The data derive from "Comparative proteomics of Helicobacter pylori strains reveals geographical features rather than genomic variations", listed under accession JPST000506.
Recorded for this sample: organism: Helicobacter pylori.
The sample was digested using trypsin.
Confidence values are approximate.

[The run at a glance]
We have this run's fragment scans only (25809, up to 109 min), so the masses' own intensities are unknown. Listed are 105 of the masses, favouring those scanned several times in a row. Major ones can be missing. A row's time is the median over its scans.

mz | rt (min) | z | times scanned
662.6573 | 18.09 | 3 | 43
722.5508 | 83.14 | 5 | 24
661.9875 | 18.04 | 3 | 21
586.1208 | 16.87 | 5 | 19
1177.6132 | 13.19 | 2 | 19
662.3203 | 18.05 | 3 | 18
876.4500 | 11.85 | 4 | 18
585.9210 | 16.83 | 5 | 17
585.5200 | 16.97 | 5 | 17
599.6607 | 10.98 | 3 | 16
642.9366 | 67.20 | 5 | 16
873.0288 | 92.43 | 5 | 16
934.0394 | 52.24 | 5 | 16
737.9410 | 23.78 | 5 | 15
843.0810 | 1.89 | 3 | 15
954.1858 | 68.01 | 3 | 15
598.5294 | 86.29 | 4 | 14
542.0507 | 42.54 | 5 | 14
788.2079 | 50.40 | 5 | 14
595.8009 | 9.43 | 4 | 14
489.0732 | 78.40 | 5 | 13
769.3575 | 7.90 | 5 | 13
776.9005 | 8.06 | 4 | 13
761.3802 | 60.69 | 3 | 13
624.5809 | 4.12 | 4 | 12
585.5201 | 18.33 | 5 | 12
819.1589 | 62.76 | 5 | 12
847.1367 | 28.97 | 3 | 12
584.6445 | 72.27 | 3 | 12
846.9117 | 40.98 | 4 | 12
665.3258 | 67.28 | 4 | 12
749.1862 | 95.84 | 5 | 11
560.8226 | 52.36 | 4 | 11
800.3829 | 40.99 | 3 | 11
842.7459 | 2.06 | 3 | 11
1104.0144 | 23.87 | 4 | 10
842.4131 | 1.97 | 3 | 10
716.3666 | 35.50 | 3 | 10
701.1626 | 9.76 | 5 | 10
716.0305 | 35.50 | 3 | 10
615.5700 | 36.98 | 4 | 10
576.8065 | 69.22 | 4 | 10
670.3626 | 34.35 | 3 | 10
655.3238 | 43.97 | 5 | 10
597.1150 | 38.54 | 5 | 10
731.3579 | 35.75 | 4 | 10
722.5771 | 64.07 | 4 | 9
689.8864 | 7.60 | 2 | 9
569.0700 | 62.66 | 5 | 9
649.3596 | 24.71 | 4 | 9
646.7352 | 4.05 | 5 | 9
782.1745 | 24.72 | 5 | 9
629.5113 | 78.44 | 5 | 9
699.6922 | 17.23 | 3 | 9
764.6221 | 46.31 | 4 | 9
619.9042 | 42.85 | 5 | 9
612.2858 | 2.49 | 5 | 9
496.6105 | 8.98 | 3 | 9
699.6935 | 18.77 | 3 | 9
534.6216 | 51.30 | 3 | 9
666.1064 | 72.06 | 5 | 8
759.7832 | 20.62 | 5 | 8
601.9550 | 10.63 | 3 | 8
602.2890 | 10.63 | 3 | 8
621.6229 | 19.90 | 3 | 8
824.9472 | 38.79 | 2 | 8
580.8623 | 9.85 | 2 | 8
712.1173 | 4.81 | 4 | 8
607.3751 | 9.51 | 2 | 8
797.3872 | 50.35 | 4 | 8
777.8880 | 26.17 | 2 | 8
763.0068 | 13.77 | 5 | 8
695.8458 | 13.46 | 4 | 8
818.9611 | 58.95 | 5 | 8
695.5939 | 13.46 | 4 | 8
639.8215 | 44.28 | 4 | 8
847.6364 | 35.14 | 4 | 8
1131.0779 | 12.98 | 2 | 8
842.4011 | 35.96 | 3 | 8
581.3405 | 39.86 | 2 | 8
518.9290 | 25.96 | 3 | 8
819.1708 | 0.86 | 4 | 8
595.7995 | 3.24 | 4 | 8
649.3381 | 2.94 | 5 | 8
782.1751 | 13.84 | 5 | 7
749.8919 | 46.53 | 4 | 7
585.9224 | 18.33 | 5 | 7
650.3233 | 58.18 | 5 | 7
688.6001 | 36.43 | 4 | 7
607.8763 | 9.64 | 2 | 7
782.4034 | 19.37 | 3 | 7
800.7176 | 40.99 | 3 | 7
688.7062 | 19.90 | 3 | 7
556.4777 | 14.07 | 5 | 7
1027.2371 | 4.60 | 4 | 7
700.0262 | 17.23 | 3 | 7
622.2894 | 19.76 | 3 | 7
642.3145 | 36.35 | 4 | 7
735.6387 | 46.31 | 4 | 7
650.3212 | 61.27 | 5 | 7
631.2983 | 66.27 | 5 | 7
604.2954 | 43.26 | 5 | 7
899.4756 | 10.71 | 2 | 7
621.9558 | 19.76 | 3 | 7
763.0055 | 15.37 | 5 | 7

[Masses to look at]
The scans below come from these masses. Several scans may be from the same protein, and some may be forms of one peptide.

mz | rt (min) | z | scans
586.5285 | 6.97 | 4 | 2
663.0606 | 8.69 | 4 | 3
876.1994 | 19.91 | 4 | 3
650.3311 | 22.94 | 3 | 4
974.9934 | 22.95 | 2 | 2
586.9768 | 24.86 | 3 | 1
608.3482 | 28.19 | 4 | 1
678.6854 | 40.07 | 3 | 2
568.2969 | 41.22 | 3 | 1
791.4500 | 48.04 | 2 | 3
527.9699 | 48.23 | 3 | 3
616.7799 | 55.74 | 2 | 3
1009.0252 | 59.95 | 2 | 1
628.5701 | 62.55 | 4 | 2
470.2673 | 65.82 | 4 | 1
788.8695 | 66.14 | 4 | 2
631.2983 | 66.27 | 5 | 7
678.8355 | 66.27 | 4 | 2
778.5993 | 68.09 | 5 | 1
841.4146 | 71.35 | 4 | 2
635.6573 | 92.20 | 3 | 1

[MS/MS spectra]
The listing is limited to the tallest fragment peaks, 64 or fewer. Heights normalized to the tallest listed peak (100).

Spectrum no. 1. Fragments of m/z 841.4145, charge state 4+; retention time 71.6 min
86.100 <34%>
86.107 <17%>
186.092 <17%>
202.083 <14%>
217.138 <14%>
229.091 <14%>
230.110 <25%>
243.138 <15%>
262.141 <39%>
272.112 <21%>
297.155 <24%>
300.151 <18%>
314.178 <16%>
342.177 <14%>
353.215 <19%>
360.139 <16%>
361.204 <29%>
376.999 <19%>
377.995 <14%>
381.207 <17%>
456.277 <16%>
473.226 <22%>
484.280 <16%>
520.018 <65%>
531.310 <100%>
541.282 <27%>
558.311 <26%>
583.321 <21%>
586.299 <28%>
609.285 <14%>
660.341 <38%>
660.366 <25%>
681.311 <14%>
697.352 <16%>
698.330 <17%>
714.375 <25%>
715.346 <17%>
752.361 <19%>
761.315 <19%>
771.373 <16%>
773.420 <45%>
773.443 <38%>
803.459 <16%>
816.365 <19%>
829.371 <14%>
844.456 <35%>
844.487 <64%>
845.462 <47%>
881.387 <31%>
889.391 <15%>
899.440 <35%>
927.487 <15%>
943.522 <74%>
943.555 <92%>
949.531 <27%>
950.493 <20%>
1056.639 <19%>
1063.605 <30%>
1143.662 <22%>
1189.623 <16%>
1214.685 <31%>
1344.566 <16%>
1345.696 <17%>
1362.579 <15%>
Peak labels: 262.14: y2, 361.20: y3, 531.31: y5, 660.37: y6, 773.44: y7, 844.49: y8, 943.56: y9, 1056.64: y10, 1143.66: y11, 1214.69: y12, 844.46: y16^2+, 473.23: b4, 586.30: b5, 714.38: b6, 771.37: b7, 899.44: b8, 456.28: y4-H2O, 1344.57: b12-NH3, 217.14: a2, 558.31: a5, 342.18: NNL internal
Interpretation: LMNNLQGQC[+57.0215]TSNINSITQMASIVALEGLVDK [0.99]
Source protein: a variant or close relative of Aminotransferase (HG562_03555, A0AAE7P6M9)

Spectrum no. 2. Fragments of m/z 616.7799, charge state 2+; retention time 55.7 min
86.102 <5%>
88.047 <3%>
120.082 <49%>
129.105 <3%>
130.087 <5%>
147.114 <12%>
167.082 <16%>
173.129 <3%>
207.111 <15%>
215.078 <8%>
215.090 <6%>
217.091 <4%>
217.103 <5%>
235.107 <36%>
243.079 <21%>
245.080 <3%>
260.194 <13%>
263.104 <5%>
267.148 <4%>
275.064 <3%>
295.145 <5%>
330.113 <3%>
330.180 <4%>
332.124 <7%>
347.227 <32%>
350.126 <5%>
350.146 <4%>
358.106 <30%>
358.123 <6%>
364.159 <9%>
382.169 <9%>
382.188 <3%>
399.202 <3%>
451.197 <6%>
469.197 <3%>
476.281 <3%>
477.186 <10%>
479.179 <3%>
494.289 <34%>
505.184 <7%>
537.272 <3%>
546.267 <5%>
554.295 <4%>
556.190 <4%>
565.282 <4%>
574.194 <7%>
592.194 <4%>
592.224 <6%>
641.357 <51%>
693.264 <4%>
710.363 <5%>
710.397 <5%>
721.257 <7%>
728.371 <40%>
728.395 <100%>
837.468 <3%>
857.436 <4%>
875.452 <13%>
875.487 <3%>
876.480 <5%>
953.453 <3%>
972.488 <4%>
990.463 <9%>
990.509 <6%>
Peak labels: 147.11: y1, 260.19: y2, 347.23: y3, 494.29: y4, 641.36: y5, 728.40: y6, 875.45: y7, 990.51: y8, 243.08: b2, 358.11: b3, 505.18: b4, 592.19: b5, 130.09: y1-NH3, 476.28: y4-H2O, 710.40: y6-H2O, 857.44: y7-H2O, 972.49: y8-H2O, 574.19: b5-H2O, 721.26: b6-H2O, 330.11: a3, 207.11: FS-CO internal, 235.11: FS internal, 263.10: DF internal, 267.15: FF-CO internal, 295.15: FF internal, 120.08: F immonium
Interpretation: [-17.0265]-QMDFSFFSLK [0.99]
Source protein: OriC activity response regulator (HK440_03015, A0A2T6NZ40)

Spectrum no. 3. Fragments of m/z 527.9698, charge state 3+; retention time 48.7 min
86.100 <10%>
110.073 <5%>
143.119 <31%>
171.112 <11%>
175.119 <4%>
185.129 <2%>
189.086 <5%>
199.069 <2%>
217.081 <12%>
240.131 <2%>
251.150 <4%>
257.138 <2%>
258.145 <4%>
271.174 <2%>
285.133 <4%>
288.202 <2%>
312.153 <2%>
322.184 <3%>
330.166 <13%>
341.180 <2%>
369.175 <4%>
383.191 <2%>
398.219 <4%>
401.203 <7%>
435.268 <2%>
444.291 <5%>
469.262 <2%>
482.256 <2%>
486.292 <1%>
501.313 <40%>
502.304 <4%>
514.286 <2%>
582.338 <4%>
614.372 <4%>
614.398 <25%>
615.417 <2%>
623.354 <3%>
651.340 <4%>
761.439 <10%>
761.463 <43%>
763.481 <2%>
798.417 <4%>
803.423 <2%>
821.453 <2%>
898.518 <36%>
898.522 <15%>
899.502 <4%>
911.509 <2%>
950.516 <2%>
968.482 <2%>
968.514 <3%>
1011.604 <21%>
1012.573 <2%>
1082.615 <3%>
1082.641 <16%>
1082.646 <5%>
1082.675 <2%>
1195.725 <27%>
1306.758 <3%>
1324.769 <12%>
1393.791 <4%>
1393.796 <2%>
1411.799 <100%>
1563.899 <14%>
Peak labels: 175.12: y1, 288.20: y2, 444.29: y4, 501.31: y5, 614.40: y6, 761.46: y7, 898.52: y8, 1011.60: y9, 1082.65: y10, 1195.73: y11, 1324.77: y12, 1411.80: y13, 171.11: b2, 258.15: b3, 821.45: b8, 968.51: b9, 271.17: y2-NH3, 1306.76: y12-H2O, 1393.80: y13-H2O, 240.13: b3-H2O, 369.18: b4-H2O, 482.26: b5-H2O, 143.12: a2, 185.13: LA internal, 189.09: SE-CO internal, 199.07: SE-H2O internal, 217.08: SE internal, 251.15: LH internal, 257.14: HF-CO internal, 285.13: HF internal, 312.15: LSE-H2O internal, 322.18: ALH internal, 330.17: LSE internal, 398.22: LHF internal, 401.20: SELA internal, 435.27: LALH internal, 110.07: H immonium
Interpretation: GLSELALHFLGGVLR [0.99]
Source protein: a variant or close relative of Glutamine synthetase (glnA, P94845)

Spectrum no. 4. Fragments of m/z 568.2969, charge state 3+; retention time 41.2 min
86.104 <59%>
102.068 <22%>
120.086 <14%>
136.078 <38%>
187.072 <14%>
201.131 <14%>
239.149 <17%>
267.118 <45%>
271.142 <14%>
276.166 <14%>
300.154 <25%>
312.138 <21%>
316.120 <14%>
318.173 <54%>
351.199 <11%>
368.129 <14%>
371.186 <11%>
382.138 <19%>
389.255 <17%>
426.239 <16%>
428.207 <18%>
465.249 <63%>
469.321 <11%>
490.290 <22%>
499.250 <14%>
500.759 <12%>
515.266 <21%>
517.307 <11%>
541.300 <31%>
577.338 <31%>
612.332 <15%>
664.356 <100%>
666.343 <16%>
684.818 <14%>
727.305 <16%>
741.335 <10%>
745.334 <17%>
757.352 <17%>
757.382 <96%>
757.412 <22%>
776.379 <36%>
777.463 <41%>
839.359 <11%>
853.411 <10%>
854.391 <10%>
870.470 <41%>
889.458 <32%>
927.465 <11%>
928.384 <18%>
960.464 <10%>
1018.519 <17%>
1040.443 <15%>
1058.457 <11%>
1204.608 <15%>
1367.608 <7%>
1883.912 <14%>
Peak labels: 276.17: y2, 389.26: y3, 490.29: y4, 577.34: y5, 664.36: y6
Interpretation: NAIQAIDEAISSTLTR [0.90]
Source protein: Protein-export membrane protein SecF (secF, A0AAW8XF72) (or a close relative)

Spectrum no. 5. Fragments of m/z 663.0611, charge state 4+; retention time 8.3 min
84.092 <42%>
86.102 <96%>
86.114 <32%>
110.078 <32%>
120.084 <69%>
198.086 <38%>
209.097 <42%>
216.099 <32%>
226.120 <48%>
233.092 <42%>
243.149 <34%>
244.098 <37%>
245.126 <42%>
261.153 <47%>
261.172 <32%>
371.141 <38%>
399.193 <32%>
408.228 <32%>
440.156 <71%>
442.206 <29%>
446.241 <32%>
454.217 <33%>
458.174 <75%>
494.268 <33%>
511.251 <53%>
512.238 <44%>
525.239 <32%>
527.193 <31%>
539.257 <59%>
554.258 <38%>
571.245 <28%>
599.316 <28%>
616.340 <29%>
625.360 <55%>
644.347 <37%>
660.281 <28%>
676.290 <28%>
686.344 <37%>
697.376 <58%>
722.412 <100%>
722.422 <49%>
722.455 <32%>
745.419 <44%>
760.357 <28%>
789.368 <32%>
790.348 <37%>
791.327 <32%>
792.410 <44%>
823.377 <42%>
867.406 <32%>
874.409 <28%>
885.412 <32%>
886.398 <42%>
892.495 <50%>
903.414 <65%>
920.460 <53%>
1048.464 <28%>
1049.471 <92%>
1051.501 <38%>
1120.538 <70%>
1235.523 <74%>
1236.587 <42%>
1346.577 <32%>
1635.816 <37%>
Peak labels: 261.15: y2, 408.23: y3, 539.26: y4, 686.34: y5, 823.38: y6, 1049.47: y8, 525.24: y8^2+, 1120.54: y9, 1235.52: y10, 760.36: y13^2+, 676.29: b6, 790.35: b7, 903.41: b8, 1346.58: y11-NH3, 371.14: b3-H2O, 458.17: b4-H2O, 571.25: b5-H2O, 885.41: b8-H2O, 886.40: b8-NH3, 233.09: a2, 399.19: NGVQ internal, 120.08: F immonium
Interpretation: EMQSLSNILNGVQDAPEHFMFNK [0.99]
Source protein: Biopolymer transporter (exbB2, A0A1A9H7V2)

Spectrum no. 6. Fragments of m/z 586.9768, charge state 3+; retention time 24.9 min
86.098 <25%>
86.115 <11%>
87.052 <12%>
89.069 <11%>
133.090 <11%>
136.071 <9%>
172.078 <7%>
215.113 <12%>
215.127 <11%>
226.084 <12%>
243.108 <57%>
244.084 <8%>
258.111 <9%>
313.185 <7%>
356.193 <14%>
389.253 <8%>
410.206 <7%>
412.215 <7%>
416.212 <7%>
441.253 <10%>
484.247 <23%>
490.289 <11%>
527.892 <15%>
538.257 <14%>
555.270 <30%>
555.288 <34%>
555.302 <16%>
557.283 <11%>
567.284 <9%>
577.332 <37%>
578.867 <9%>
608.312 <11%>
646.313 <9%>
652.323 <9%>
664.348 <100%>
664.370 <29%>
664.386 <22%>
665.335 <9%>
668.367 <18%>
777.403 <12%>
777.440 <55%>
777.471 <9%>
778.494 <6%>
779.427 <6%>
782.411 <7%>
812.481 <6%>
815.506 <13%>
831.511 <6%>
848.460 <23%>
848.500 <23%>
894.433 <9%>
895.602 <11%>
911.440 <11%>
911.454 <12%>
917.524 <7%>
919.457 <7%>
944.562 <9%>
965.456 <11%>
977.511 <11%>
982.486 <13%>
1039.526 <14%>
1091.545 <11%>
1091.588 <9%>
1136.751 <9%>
Peak labels: 389.25: y3, 490.29: y4, 577.33: y5, 664.37: y6, 777.44: y7, 848.50: y8, 977.51: y9, 1091.59: y10, 243.11: b2, 356.19: b3, 484.25: b4, 555.29: b5, 668.37: b6, 782.41: b7, 911.45: b8, 982.49: b9, 226.08: b2-NH3, 538.26: b5-NH3, 894.43: b8-NH3, 965.46: b9-NH3, 215.11: a2, 313.19: AIQ internal, 86.10: L/I immonium
Interpretation: [+57.0215]-NAIQAINEAISSTLTR [0.65]; something else [0.35]
Source protein: Protein-export membrane protein SecF (secF, A0AAW8XF72), if the peptide is right

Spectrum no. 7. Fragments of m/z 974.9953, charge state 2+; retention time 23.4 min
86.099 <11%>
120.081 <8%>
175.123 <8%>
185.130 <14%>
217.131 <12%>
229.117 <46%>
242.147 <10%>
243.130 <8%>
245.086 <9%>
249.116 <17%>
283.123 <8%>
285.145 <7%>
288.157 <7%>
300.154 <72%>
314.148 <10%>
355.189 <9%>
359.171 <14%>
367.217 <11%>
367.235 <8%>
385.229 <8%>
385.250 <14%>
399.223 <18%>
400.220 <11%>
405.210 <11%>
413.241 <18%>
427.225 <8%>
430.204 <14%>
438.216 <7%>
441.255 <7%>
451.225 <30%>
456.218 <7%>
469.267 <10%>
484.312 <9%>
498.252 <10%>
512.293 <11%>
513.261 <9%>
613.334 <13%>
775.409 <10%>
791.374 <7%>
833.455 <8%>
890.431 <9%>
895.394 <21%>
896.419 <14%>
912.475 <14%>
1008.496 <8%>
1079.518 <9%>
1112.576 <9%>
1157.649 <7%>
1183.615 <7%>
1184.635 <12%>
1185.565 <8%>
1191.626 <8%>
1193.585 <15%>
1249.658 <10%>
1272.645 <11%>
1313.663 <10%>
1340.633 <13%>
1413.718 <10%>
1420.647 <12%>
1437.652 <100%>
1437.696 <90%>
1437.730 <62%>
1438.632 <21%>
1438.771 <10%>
Peak labels: 451.23: y3, 1008.50: y8, 1079.52: y9, 1193.59: y10, 1340.63: y11, 1437.70: y12, 229.12: b2, 300.15: b3, 413.24: b4, 1420.65: y12-NH3, 359.17: PFN internal, 399.22: DAIV internal, 430.20: PFNA internal, 86.10: L/I immonium, 120.08: F immonium
Interpretation: IDAIVPFNALSLEDFER [0.95]
Source protein: Chaperone protein ClpB (BIZ48_02615, A0A1Q9JAK5)

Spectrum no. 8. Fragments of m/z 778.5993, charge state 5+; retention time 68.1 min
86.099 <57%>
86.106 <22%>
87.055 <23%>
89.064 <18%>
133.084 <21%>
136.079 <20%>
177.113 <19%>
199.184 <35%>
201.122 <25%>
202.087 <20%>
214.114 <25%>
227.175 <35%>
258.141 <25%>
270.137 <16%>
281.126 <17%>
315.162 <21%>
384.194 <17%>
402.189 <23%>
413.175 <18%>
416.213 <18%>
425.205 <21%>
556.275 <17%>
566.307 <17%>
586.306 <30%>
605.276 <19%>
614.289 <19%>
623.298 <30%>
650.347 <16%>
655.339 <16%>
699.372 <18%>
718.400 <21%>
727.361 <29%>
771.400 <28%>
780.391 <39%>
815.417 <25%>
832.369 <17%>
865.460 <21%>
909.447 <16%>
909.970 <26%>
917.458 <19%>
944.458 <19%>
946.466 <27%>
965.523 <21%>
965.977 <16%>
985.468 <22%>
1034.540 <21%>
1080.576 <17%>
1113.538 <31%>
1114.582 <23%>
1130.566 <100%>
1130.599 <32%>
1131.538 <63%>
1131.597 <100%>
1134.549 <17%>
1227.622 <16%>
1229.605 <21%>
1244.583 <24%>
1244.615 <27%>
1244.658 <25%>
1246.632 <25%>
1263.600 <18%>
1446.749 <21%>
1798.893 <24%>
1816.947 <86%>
Peak labels: 718.40: y6, 1130.57: y10, 1244.62: y11, 227.18: b2, 815.42: b8, 1113.54: y10-NH3, 614.29: y11-NH3^2+, 1798.89: y17-NH3, 727.36: b7-NH3, 944.46: b9-H2O, 1244.58: b12-H2O, 199.18: a2, 258.14: SAV internal, 315.16: LSN internal, 413.18: NPSN internal, 416.21: LSNT internal, 86.10: L/I immonium, 87.06: N immonium
Interpretation: LLSNTQSAFDQGIALSSNIISAVNSLNPSNNSQEVKK [0.60]; something else [0.40]
Source protein: a variant or close relative of Outer membrane protein (BIZ48_06985, A0A1Q9JC72), if the peptide is right

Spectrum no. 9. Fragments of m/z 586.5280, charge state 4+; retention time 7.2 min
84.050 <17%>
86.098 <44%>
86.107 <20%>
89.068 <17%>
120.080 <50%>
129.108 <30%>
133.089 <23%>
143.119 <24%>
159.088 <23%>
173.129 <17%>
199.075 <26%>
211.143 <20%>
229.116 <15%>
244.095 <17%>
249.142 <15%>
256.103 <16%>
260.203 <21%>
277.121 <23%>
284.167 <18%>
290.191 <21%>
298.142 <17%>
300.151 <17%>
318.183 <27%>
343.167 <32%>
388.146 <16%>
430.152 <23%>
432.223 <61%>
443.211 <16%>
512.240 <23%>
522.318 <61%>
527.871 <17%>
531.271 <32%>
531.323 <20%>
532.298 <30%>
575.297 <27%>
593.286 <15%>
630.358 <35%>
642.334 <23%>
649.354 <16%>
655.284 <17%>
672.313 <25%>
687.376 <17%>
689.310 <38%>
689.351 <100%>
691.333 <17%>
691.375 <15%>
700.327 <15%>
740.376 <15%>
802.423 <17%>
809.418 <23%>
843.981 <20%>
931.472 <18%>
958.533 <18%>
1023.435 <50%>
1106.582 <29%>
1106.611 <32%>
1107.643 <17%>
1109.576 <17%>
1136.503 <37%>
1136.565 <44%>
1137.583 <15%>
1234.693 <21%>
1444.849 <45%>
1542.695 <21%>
Peak labels: no assignments
Interpretation: no peptide assigned

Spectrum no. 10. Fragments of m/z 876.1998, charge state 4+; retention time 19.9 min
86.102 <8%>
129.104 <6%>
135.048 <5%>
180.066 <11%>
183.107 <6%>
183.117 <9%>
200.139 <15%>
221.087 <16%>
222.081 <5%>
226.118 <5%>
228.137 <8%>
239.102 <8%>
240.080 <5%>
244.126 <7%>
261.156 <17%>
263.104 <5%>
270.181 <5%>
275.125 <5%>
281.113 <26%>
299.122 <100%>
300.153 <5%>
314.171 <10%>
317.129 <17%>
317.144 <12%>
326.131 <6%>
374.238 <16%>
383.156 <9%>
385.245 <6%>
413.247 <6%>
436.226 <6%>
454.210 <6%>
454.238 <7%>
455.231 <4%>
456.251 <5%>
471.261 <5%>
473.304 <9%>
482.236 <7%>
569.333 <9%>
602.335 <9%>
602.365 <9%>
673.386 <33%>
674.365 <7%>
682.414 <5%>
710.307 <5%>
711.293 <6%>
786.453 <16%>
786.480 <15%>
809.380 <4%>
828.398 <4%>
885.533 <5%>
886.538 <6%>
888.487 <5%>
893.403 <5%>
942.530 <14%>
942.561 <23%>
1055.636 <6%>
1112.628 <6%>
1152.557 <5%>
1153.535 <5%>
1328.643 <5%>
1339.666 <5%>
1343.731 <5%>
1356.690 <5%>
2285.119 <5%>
Peak labels: no assignments
Interpretation: unidentified

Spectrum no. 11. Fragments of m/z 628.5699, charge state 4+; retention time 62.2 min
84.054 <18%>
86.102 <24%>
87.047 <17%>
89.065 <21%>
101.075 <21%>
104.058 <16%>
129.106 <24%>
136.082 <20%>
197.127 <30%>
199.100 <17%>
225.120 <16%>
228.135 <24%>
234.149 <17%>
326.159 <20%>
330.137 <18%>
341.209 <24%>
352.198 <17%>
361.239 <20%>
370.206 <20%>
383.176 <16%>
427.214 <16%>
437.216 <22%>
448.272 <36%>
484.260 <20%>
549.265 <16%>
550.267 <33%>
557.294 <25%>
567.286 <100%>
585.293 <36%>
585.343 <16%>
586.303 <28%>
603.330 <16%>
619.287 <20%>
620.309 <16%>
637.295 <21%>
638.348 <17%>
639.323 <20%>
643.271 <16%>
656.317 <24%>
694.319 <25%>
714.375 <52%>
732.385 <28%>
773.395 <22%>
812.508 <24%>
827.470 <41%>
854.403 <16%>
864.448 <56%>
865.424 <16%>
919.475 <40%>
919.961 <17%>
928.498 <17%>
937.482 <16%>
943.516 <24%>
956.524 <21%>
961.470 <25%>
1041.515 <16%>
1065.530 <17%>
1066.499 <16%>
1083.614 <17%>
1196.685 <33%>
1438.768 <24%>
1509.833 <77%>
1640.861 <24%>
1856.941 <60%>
Peak labels: 361.24: y3, 448.27: y4, 585.34: y5, 714.38: y6, 827.47: y7, 1196.69: y10, 1438.77: y12, 1509.83: y13, 1640.86: y14, 864.45: y15^2+, 928.50: y16^2+, 370.21: b3, 484.26: b4, 585.29: b5, 919.48: y16-H2O^2+, 919.96: y16-NH3^2+, 225.12: b2-NH3, 352.20: b3-H2O, 567.29: b5-H2O, 854.40: b8-NH3
Interpretation: QLQNTAQSMAELLQQIEHSITK [0.99]
Source protein: Outer membrane protein (BIZ48_06985, A0A1Q9JC72)

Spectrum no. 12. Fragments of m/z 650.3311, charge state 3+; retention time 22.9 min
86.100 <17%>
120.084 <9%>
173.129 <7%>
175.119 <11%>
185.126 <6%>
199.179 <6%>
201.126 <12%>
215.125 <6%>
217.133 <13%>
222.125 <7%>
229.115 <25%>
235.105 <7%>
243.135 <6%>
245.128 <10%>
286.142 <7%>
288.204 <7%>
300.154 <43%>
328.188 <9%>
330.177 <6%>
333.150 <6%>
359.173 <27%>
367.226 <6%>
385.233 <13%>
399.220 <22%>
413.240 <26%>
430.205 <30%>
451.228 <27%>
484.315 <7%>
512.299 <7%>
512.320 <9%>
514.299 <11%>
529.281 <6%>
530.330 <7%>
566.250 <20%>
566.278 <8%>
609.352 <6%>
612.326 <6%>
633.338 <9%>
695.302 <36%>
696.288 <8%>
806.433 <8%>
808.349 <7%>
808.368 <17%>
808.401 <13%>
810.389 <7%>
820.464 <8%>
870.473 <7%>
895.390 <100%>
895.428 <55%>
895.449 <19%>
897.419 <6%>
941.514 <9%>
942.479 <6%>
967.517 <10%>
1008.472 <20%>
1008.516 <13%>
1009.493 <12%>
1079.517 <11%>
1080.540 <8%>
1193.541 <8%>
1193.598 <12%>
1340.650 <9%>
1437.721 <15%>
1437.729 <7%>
Same neutral mass as scan 7, at another charge and at about the same time. The peaks in common include that scan's b3, b4, y3, y8, y9, y10, y11 and y12.
Peak labels: 175.12: y1, 451.23: y3, 566.25: y4, 695.30: y5, 808.37: y6, 895.43: y7, 1008.52: y8, 1079.52: y9, 1193.60: y10, 1340.65: y11, 1437.72: y12, 229.12: b2, 300.15: b3, 413.24: b4, 512.30: b5, 609.35: b6, 870.47: b8, 941.51: b9, 201.13: a2, 484.32: a5, 217.13: PF-CO internal, 243.14: LE internal, 245.13: PF internal, 359.17: PFN internal, 399.22: DAIV internal, 430.21: PFNA internal
Interpretation: IDAIVPFNALSLEDFER [0.99]
Source protein: Chaperone protein ClpB (BIZ48_02615, A0A1Q9JAK5)

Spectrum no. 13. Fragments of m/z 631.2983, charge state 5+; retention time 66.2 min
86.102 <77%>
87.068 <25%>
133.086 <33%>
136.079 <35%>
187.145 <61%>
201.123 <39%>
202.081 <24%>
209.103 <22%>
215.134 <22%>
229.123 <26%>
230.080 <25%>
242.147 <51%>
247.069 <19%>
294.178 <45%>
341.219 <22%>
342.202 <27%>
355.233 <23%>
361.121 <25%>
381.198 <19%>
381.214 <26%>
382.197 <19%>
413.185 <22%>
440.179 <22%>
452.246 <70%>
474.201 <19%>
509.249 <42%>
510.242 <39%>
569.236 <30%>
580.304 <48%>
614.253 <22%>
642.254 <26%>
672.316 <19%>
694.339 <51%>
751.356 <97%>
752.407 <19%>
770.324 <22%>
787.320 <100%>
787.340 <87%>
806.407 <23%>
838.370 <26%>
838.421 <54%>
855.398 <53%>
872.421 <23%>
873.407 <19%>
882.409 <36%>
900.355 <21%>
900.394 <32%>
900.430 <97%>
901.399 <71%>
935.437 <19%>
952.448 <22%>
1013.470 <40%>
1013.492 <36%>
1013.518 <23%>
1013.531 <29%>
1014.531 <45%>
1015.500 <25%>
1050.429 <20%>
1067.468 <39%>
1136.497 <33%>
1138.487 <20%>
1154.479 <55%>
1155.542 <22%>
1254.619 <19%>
Peak labels: 294.18: y2, 381.21: y3, 452.25: y4, 580.30: y5, 694.34: y6, 838.42: y8, 952.45: y9, 1067.47: y10, 900.39: y17^2+, 209.10: b2, 509.25: b5, 672.32: b6, 787.34: b7, 900.43: b8, 1013.49: b9, 935.44: y9-NH3, 1050.43: y10-NH3, 1136.50: y11-H2O, 569.24: y11-NH3^2+, 770.32: b7-NH3, 882.41: b8-H2O, 872.42: a8, 341.22: LQV internal, 342.20: DLL internal, 355.23: LLQ internal, 474.20: QVMD internal, 136.08: Y immonium
Interpretation: AHSNVYDLLLQVMDNATLSDNSGNQASFK [0.99]
Source protein: Chaperone protein ClpB (BIZ48_02615, A0A1Q9JAK5)

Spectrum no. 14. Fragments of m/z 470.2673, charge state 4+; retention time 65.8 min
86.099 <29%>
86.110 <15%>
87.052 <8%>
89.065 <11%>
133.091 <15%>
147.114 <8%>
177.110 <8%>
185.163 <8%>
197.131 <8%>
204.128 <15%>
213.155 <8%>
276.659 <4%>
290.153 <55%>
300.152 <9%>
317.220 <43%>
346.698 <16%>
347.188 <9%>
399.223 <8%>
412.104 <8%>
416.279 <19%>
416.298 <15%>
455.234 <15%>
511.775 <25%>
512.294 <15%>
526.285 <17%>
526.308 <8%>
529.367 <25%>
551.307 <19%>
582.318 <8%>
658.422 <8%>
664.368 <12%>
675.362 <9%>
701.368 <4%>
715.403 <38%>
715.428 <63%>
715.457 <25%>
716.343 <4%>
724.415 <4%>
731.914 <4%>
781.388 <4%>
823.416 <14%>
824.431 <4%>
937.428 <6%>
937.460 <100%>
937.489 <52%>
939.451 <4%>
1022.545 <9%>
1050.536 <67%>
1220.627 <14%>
Peak labels: no assignments
Interpretation: no peptide assigned

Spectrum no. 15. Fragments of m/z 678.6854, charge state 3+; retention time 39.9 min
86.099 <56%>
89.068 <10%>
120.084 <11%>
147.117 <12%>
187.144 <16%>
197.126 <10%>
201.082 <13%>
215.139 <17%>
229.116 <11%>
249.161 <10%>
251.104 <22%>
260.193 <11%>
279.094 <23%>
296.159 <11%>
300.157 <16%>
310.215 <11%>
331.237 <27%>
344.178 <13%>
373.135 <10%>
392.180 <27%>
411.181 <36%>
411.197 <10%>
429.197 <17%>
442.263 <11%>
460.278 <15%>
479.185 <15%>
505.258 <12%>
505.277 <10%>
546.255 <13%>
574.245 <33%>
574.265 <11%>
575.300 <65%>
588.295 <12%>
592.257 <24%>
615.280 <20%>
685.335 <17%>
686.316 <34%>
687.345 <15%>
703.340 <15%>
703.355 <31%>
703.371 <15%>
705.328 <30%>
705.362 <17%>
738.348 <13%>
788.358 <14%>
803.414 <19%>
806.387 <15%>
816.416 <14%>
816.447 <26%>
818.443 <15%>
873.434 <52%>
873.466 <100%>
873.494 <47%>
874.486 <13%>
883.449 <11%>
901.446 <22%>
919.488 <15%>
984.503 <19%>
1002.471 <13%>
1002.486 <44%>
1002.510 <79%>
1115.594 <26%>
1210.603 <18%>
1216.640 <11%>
Peak labels: 260.19: y2, 331.24: y3, 460.28: y4, 575.30: y5, 703.36: y6, 816.45: y7, 873.47: y8, 1002.51: y9, 1115.59: y10, 1216.64: y11, 429.20: b4, 592.26: b5, 818.44: b7, 919.49: b8, 442.26: y4-H2O, 984.50: y9-H2O, 296.16: b3-H2O, 411.18: b4-H2O, 574.25: b5-H2O, 687.35: b6-H2O, 187.14: LT-CO internal, 215.14: LT internal, 229.12: ID internal, 300.16: AID internal, 344.18: TLE internal, 373.14: QDE internal, 392.18: IDY internal, 86.10: L/I immonium
Interpretation: EAIDYLLTLEGLQDEALK [0.99]
Source protein: 3-deoxy-D-manno-octulosonate 8-phosphate phosphatase KdsC (BB406_00755, A0AAE5P0S6)

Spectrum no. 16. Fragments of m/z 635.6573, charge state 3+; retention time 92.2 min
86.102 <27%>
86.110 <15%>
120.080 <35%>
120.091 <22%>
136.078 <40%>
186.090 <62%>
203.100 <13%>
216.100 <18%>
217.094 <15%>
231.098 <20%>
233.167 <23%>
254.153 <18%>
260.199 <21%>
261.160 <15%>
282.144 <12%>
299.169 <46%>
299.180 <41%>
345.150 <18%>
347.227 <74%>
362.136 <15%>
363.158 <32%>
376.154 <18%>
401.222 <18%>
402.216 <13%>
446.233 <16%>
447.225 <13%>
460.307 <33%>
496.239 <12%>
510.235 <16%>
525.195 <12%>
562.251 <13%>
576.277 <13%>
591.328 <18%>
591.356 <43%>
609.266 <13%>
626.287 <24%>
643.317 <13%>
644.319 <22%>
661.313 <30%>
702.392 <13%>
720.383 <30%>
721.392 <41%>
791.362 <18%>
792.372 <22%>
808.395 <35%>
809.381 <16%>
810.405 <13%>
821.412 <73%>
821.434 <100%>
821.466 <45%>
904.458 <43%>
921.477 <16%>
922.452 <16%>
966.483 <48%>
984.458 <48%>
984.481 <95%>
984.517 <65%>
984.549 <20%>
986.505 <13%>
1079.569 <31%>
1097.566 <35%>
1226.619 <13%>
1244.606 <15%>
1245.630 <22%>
Peak labels: 260.20: y2, 347.23: y3, 460.31: y4, 591.36: y5, 720.38: y6, 821.43: y7, 984.52: y8, 1097.57: y9, 186.09: b2, 299.17: b3, 446.23: b4, 808.40: b7, 921.48: b8, 702.39: y6-H2O, 402.22: y7-H2O^2+, 966.48: y8-H2O, 1079.57: y9-H2O, 1226.62: y10-H2O, 282.14: b3-NH3, 643.32: b6-H2O, 791.36: b7-NH3, 904.46: b8-NH3, 203.10: TE-CO internal, 231.10: TE internal, 261.16: LF internal, 362.14: TEM internal, 510.24: FSQF internal, 525.20: YTEM internal, 120.08: F immonium, 136.08: Y immonium
Interpretation: ANLFSQFLYTEMLSLK [0.99]
Source protein: Urease accessory protein UreF (ureF, A0A4Y4XJA0)

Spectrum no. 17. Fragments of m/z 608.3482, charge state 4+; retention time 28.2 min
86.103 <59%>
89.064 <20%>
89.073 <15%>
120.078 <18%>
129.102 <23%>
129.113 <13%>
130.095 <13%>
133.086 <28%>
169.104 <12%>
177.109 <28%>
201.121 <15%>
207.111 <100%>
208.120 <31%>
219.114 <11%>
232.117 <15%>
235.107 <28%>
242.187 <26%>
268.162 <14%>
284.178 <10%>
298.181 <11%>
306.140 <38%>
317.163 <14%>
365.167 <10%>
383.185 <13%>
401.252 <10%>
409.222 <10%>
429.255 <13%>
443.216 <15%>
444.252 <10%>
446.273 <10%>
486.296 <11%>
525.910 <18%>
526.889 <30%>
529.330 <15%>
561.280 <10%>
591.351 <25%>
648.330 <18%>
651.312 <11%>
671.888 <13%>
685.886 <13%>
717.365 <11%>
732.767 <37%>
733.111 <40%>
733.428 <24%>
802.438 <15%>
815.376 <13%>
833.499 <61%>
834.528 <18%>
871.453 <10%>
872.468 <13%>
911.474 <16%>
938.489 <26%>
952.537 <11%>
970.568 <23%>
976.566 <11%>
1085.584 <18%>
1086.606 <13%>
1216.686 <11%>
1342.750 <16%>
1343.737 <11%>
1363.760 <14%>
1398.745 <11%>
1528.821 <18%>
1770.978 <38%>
Peak labels: 833.50: y7, 970.57: y8, 1342.75: y11, 671.89: y11^2+, 1770.98: y15, 732.77: y19^3+, 235.11: b2, 306.14: b3, 129.10: y1-H2O, 242.19: y2-H2O, 207.11: a2, 120.08: F immonium
Interpretation: SFAILKPAFIC[+57.0215]VLHPLSYLIK [0.90]
Source protein: DNA methyltransferase/restriction endonuclease M/R.HpyAXII (hpyAXIIM/R, B6ED47)

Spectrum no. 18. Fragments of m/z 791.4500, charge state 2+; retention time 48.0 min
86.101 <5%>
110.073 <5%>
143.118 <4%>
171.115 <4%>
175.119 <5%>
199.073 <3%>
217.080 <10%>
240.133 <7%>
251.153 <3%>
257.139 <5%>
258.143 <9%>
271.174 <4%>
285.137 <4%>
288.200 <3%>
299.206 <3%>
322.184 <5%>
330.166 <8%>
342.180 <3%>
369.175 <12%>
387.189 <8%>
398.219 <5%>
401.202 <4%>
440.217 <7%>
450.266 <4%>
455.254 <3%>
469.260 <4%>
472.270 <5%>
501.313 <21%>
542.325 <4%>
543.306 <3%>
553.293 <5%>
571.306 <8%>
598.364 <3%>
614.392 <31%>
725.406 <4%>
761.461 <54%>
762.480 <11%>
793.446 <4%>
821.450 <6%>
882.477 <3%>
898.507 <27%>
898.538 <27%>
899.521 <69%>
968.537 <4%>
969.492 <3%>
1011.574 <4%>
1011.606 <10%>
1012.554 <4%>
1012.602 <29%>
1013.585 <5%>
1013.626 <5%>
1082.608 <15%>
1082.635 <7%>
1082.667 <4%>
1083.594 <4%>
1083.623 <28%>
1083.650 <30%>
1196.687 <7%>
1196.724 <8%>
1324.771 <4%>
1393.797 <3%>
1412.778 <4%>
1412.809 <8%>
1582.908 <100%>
The same neutral mass as scan 3, at another charge. Recurring here: scan 3's y2, y5, y6, y7, y8, y9, y10 and y12.
Peak labels: 175.12: y1, 288.20: y2, 501.31: y5, 614.39: y6, 761.46: y7, 898.54: y8, 1011.61: y9, 1082.64: y10, 598.36: y11^2+, 1324.77: y12, 171.12: b2, 258.14: b3, 387.19: b4, 571.31: b6, 821.45: b8, 968.54: b9, 271.17: y2-NH3, 1393.80: y13-H2O, 240.13: b3-H2O, 369.18: b4-H2O, 553.29: b6-H2O, 143.12: a2, 322.18: ALH internal, 330.17: LSE internal, 398.22: LHF internal, 401.20: SELA internal, 110.07: H immonium
Interpretation: GLSELALHFLGGVLR [0.99]
Source protein: a variant or close relative of Glutamine synthetase (glnA, P94845)

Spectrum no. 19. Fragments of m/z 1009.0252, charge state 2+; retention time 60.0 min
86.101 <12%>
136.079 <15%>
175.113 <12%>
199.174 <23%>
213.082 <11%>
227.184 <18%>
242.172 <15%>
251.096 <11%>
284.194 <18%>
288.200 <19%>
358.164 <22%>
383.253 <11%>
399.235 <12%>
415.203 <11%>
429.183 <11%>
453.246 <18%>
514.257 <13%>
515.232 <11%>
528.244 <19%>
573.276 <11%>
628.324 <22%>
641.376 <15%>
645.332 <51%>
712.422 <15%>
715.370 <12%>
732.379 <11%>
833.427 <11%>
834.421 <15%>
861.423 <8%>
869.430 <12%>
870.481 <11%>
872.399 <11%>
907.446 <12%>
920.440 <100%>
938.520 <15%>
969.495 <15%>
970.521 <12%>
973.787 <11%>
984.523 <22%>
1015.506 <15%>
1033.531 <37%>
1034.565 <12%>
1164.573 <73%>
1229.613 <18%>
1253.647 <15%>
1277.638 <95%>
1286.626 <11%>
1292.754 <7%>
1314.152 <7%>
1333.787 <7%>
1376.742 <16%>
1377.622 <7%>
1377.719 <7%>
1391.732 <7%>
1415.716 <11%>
Peak labels: 288.20: y2, 645.33: y5, 732.38: y6, 833.43: y7, 920.44: y8, 1033.53: y9, 1164.57: y10, 1277.64: y11, 1376.74: y12, 284.19: b3, 984.52: b9, 399.24: y3-H2O, 628.32: y5-NH3, 1015.51: y9-H2O
Interpretation: ILGVEEVIMLSTSPMELR [0.99]
Source protein: a variant or close relative of Urease accessory protein UreF (ureF, A0A4Y4XJA0)

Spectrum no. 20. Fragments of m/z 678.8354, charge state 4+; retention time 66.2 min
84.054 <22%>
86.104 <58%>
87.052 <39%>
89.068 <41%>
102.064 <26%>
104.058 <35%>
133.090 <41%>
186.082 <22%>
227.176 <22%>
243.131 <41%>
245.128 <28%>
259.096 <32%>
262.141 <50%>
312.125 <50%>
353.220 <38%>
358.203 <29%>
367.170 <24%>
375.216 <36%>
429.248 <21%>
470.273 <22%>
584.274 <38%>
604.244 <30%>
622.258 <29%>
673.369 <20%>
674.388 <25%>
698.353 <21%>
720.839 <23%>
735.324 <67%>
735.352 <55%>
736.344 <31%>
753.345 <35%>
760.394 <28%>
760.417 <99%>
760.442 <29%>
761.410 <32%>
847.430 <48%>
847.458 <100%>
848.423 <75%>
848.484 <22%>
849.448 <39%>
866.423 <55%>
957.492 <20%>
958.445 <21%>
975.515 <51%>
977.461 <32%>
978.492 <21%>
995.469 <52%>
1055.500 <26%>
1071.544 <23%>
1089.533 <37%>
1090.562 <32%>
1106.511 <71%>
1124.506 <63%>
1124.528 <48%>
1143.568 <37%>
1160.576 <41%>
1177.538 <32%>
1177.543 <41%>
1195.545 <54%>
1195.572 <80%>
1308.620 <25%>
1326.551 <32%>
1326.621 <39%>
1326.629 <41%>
Peak labels: 262.14: y2, 760.42: y7, 847.46: y8, 975.52: y9, 1089.53: y10, 1160.58: y11, 753.35: b7, 866.42: b8, 995.47: b9, 1124.53: b10, 1195.57: b11, 1326.62: b12, 358.20: y3-NH3, 957.49: y9-H2O, 1071.54: y10-H2O, 1143.57: y11-NH3, 622.26: b6-H2O, 312.13: b6-NH3^2+, 735.35: b7-H2O, 848.42: b8-H2O, 977.46: b9-H2O, 1106.51: b10-H2O, 1177.54: b11-H2O, 227.18: LI internal
Interpretation: ESNAHTLIEEAMLLANQSSANLLDK [0.99]
Source protein: VacB/RNase II family 3'-5' exoribonuclease (HG562_06125, A0AAE7P5V4)

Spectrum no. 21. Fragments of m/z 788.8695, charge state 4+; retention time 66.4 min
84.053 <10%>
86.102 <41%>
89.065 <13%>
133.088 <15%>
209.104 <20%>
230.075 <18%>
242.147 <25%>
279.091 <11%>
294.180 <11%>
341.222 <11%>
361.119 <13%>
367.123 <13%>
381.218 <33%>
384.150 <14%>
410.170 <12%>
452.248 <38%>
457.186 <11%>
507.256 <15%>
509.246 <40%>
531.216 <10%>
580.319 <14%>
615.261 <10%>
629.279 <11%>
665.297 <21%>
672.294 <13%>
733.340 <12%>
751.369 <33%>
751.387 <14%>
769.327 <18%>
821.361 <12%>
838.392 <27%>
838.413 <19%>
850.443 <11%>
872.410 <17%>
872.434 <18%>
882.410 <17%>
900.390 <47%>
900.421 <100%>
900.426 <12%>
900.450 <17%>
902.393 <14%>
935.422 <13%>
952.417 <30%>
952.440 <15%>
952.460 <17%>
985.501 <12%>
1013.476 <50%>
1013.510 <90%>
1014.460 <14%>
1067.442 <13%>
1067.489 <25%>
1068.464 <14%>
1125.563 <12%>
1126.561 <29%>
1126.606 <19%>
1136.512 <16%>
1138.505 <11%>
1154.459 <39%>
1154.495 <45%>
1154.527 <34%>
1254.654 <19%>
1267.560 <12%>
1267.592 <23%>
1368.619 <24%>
Same neutral mass as scan 13, in a different charge state and at about the same time. Shared peaks include that scan's b9, y2, y3, y4, y8, y9, y10 and y17^2+.
Peak labels: 294.18: y2, 381.22: y3, 452.25: y4, 580.32: y5, 751.37: y7, 838.41: y8, 952.44: y9, 1067.49: y10, 1154.50: y11, 1267.59: y12, 1368.62: y13, 900.39: y17^2+, 209.10: b2, 509.25: b5, 900.42: b8, 1013.51: b9, 507.26: b9^2+, 1126.61: b10, 1254.65: b11, 935.42: y9-NH3, 1136.51: y11-H2O, 769.33: b7-H2O, 882.41: b8-H2O, 230.08: DN internal, 361.12: MDN internal
Interpretation: AHSNVYDLLLQVMDNATLSDNSGNQASFK [0.99]
Source protein: Chaperone protein ClpB (BIZ48_02615, A0A1Q9JAK5)

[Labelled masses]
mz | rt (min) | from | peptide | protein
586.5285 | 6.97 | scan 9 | not assigned | -
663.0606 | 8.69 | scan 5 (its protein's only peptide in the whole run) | EMQSLSNILNGVQDAPEHFMFNK | exbB2 (rests on one peptide)
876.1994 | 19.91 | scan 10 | not assigned | -
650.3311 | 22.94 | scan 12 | IDAIVPFNALSLEDFER | Chaperone protein ClpB (A0A1Q9JAK5)
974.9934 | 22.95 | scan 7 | IDAIVPFNALSLEDFER | Chaperone protein ClpB (A0A1Q9JAK5)
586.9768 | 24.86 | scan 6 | [+57.0215]-NAIQAINEAISSTLTR (uncertain) | secF, if the peptide is right
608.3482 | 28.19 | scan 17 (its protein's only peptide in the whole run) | SFAILKPAFIC[+57.0215]VLHPLSYLIK | hpyAXIIM/R (rests on one peptide)
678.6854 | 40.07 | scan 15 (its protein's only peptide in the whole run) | EAIDYLLTLEGLQDEALK | 3-deoxy-D-manno-octulosonate 8-phosphate phosphatase KdsC (A0AAE5P0S6) (rests on one peptide)
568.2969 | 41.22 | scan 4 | NAIQAIDEAISSTLTR | secF (or a close relative)
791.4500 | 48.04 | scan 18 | GLSELALHFLGGVLR | a variant or close relative of glnA
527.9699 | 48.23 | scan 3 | GLSELALHFLGGVLR | a variant or close relative of glnA
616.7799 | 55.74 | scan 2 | [-17.0265]-QMDFSFFSLK | OriC activity response regulator (A0A2T6NZ40)
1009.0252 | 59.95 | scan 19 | ILGVEEVIMLSTSPMELR | a variant or close relative of ureF
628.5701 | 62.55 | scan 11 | QLQNTAQSMAELLQQIEHSITK | Outer membrane protein (A0A1Q9JC72)
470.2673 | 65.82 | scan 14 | not assigned | -
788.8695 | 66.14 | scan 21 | AHSNVYDLLLQVMDNATLSDNSGNQASFK | Chaperone protein ClpB (A0A1Q9JAK5)
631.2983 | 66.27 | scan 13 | AHSNVYDLLLQVMDNATLSDNSGNQASFK | Chaperone protein ClpB (A0A1Q9JAK5)
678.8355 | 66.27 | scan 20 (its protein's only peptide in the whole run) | ESNAHTLIEEAMLLANQSSANLLDK | VacB/RNase II family 3'-5' exoribonuclease (A0AAE7P5V4) (rests on one peptide)
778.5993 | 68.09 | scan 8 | LLSNTQSAFDQGIALSSNIISAVNSLNPSNNSQEVKK (uncertain) | a variant or close relative of Outer membrane protein (A0A1Q9JC72), if the peptide is right
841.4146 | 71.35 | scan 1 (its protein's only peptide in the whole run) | LMNNLQGQC[+57.0215]TSNINSITQMASIVALEGLVDK | a variant or close relative of Aminotransferase (A0AAE7P6M9) (rests on one peptide)
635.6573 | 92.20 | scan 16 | ANLFSQFLYTEMLSLK | ureF

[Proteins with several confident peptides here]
- Scans 7, 12, 13 and 21: 2 peptides of Chaperone protein ClpB (BIZ48_02615, A0A1Q9JAK5). These scans cover residues 557-585 and 629-645 of its 741 residues.
- Scans 16 and 19: 2 peptides of Urease accessory protein UreF (ureF, A0A4Y4XJA0) or of its close relatives.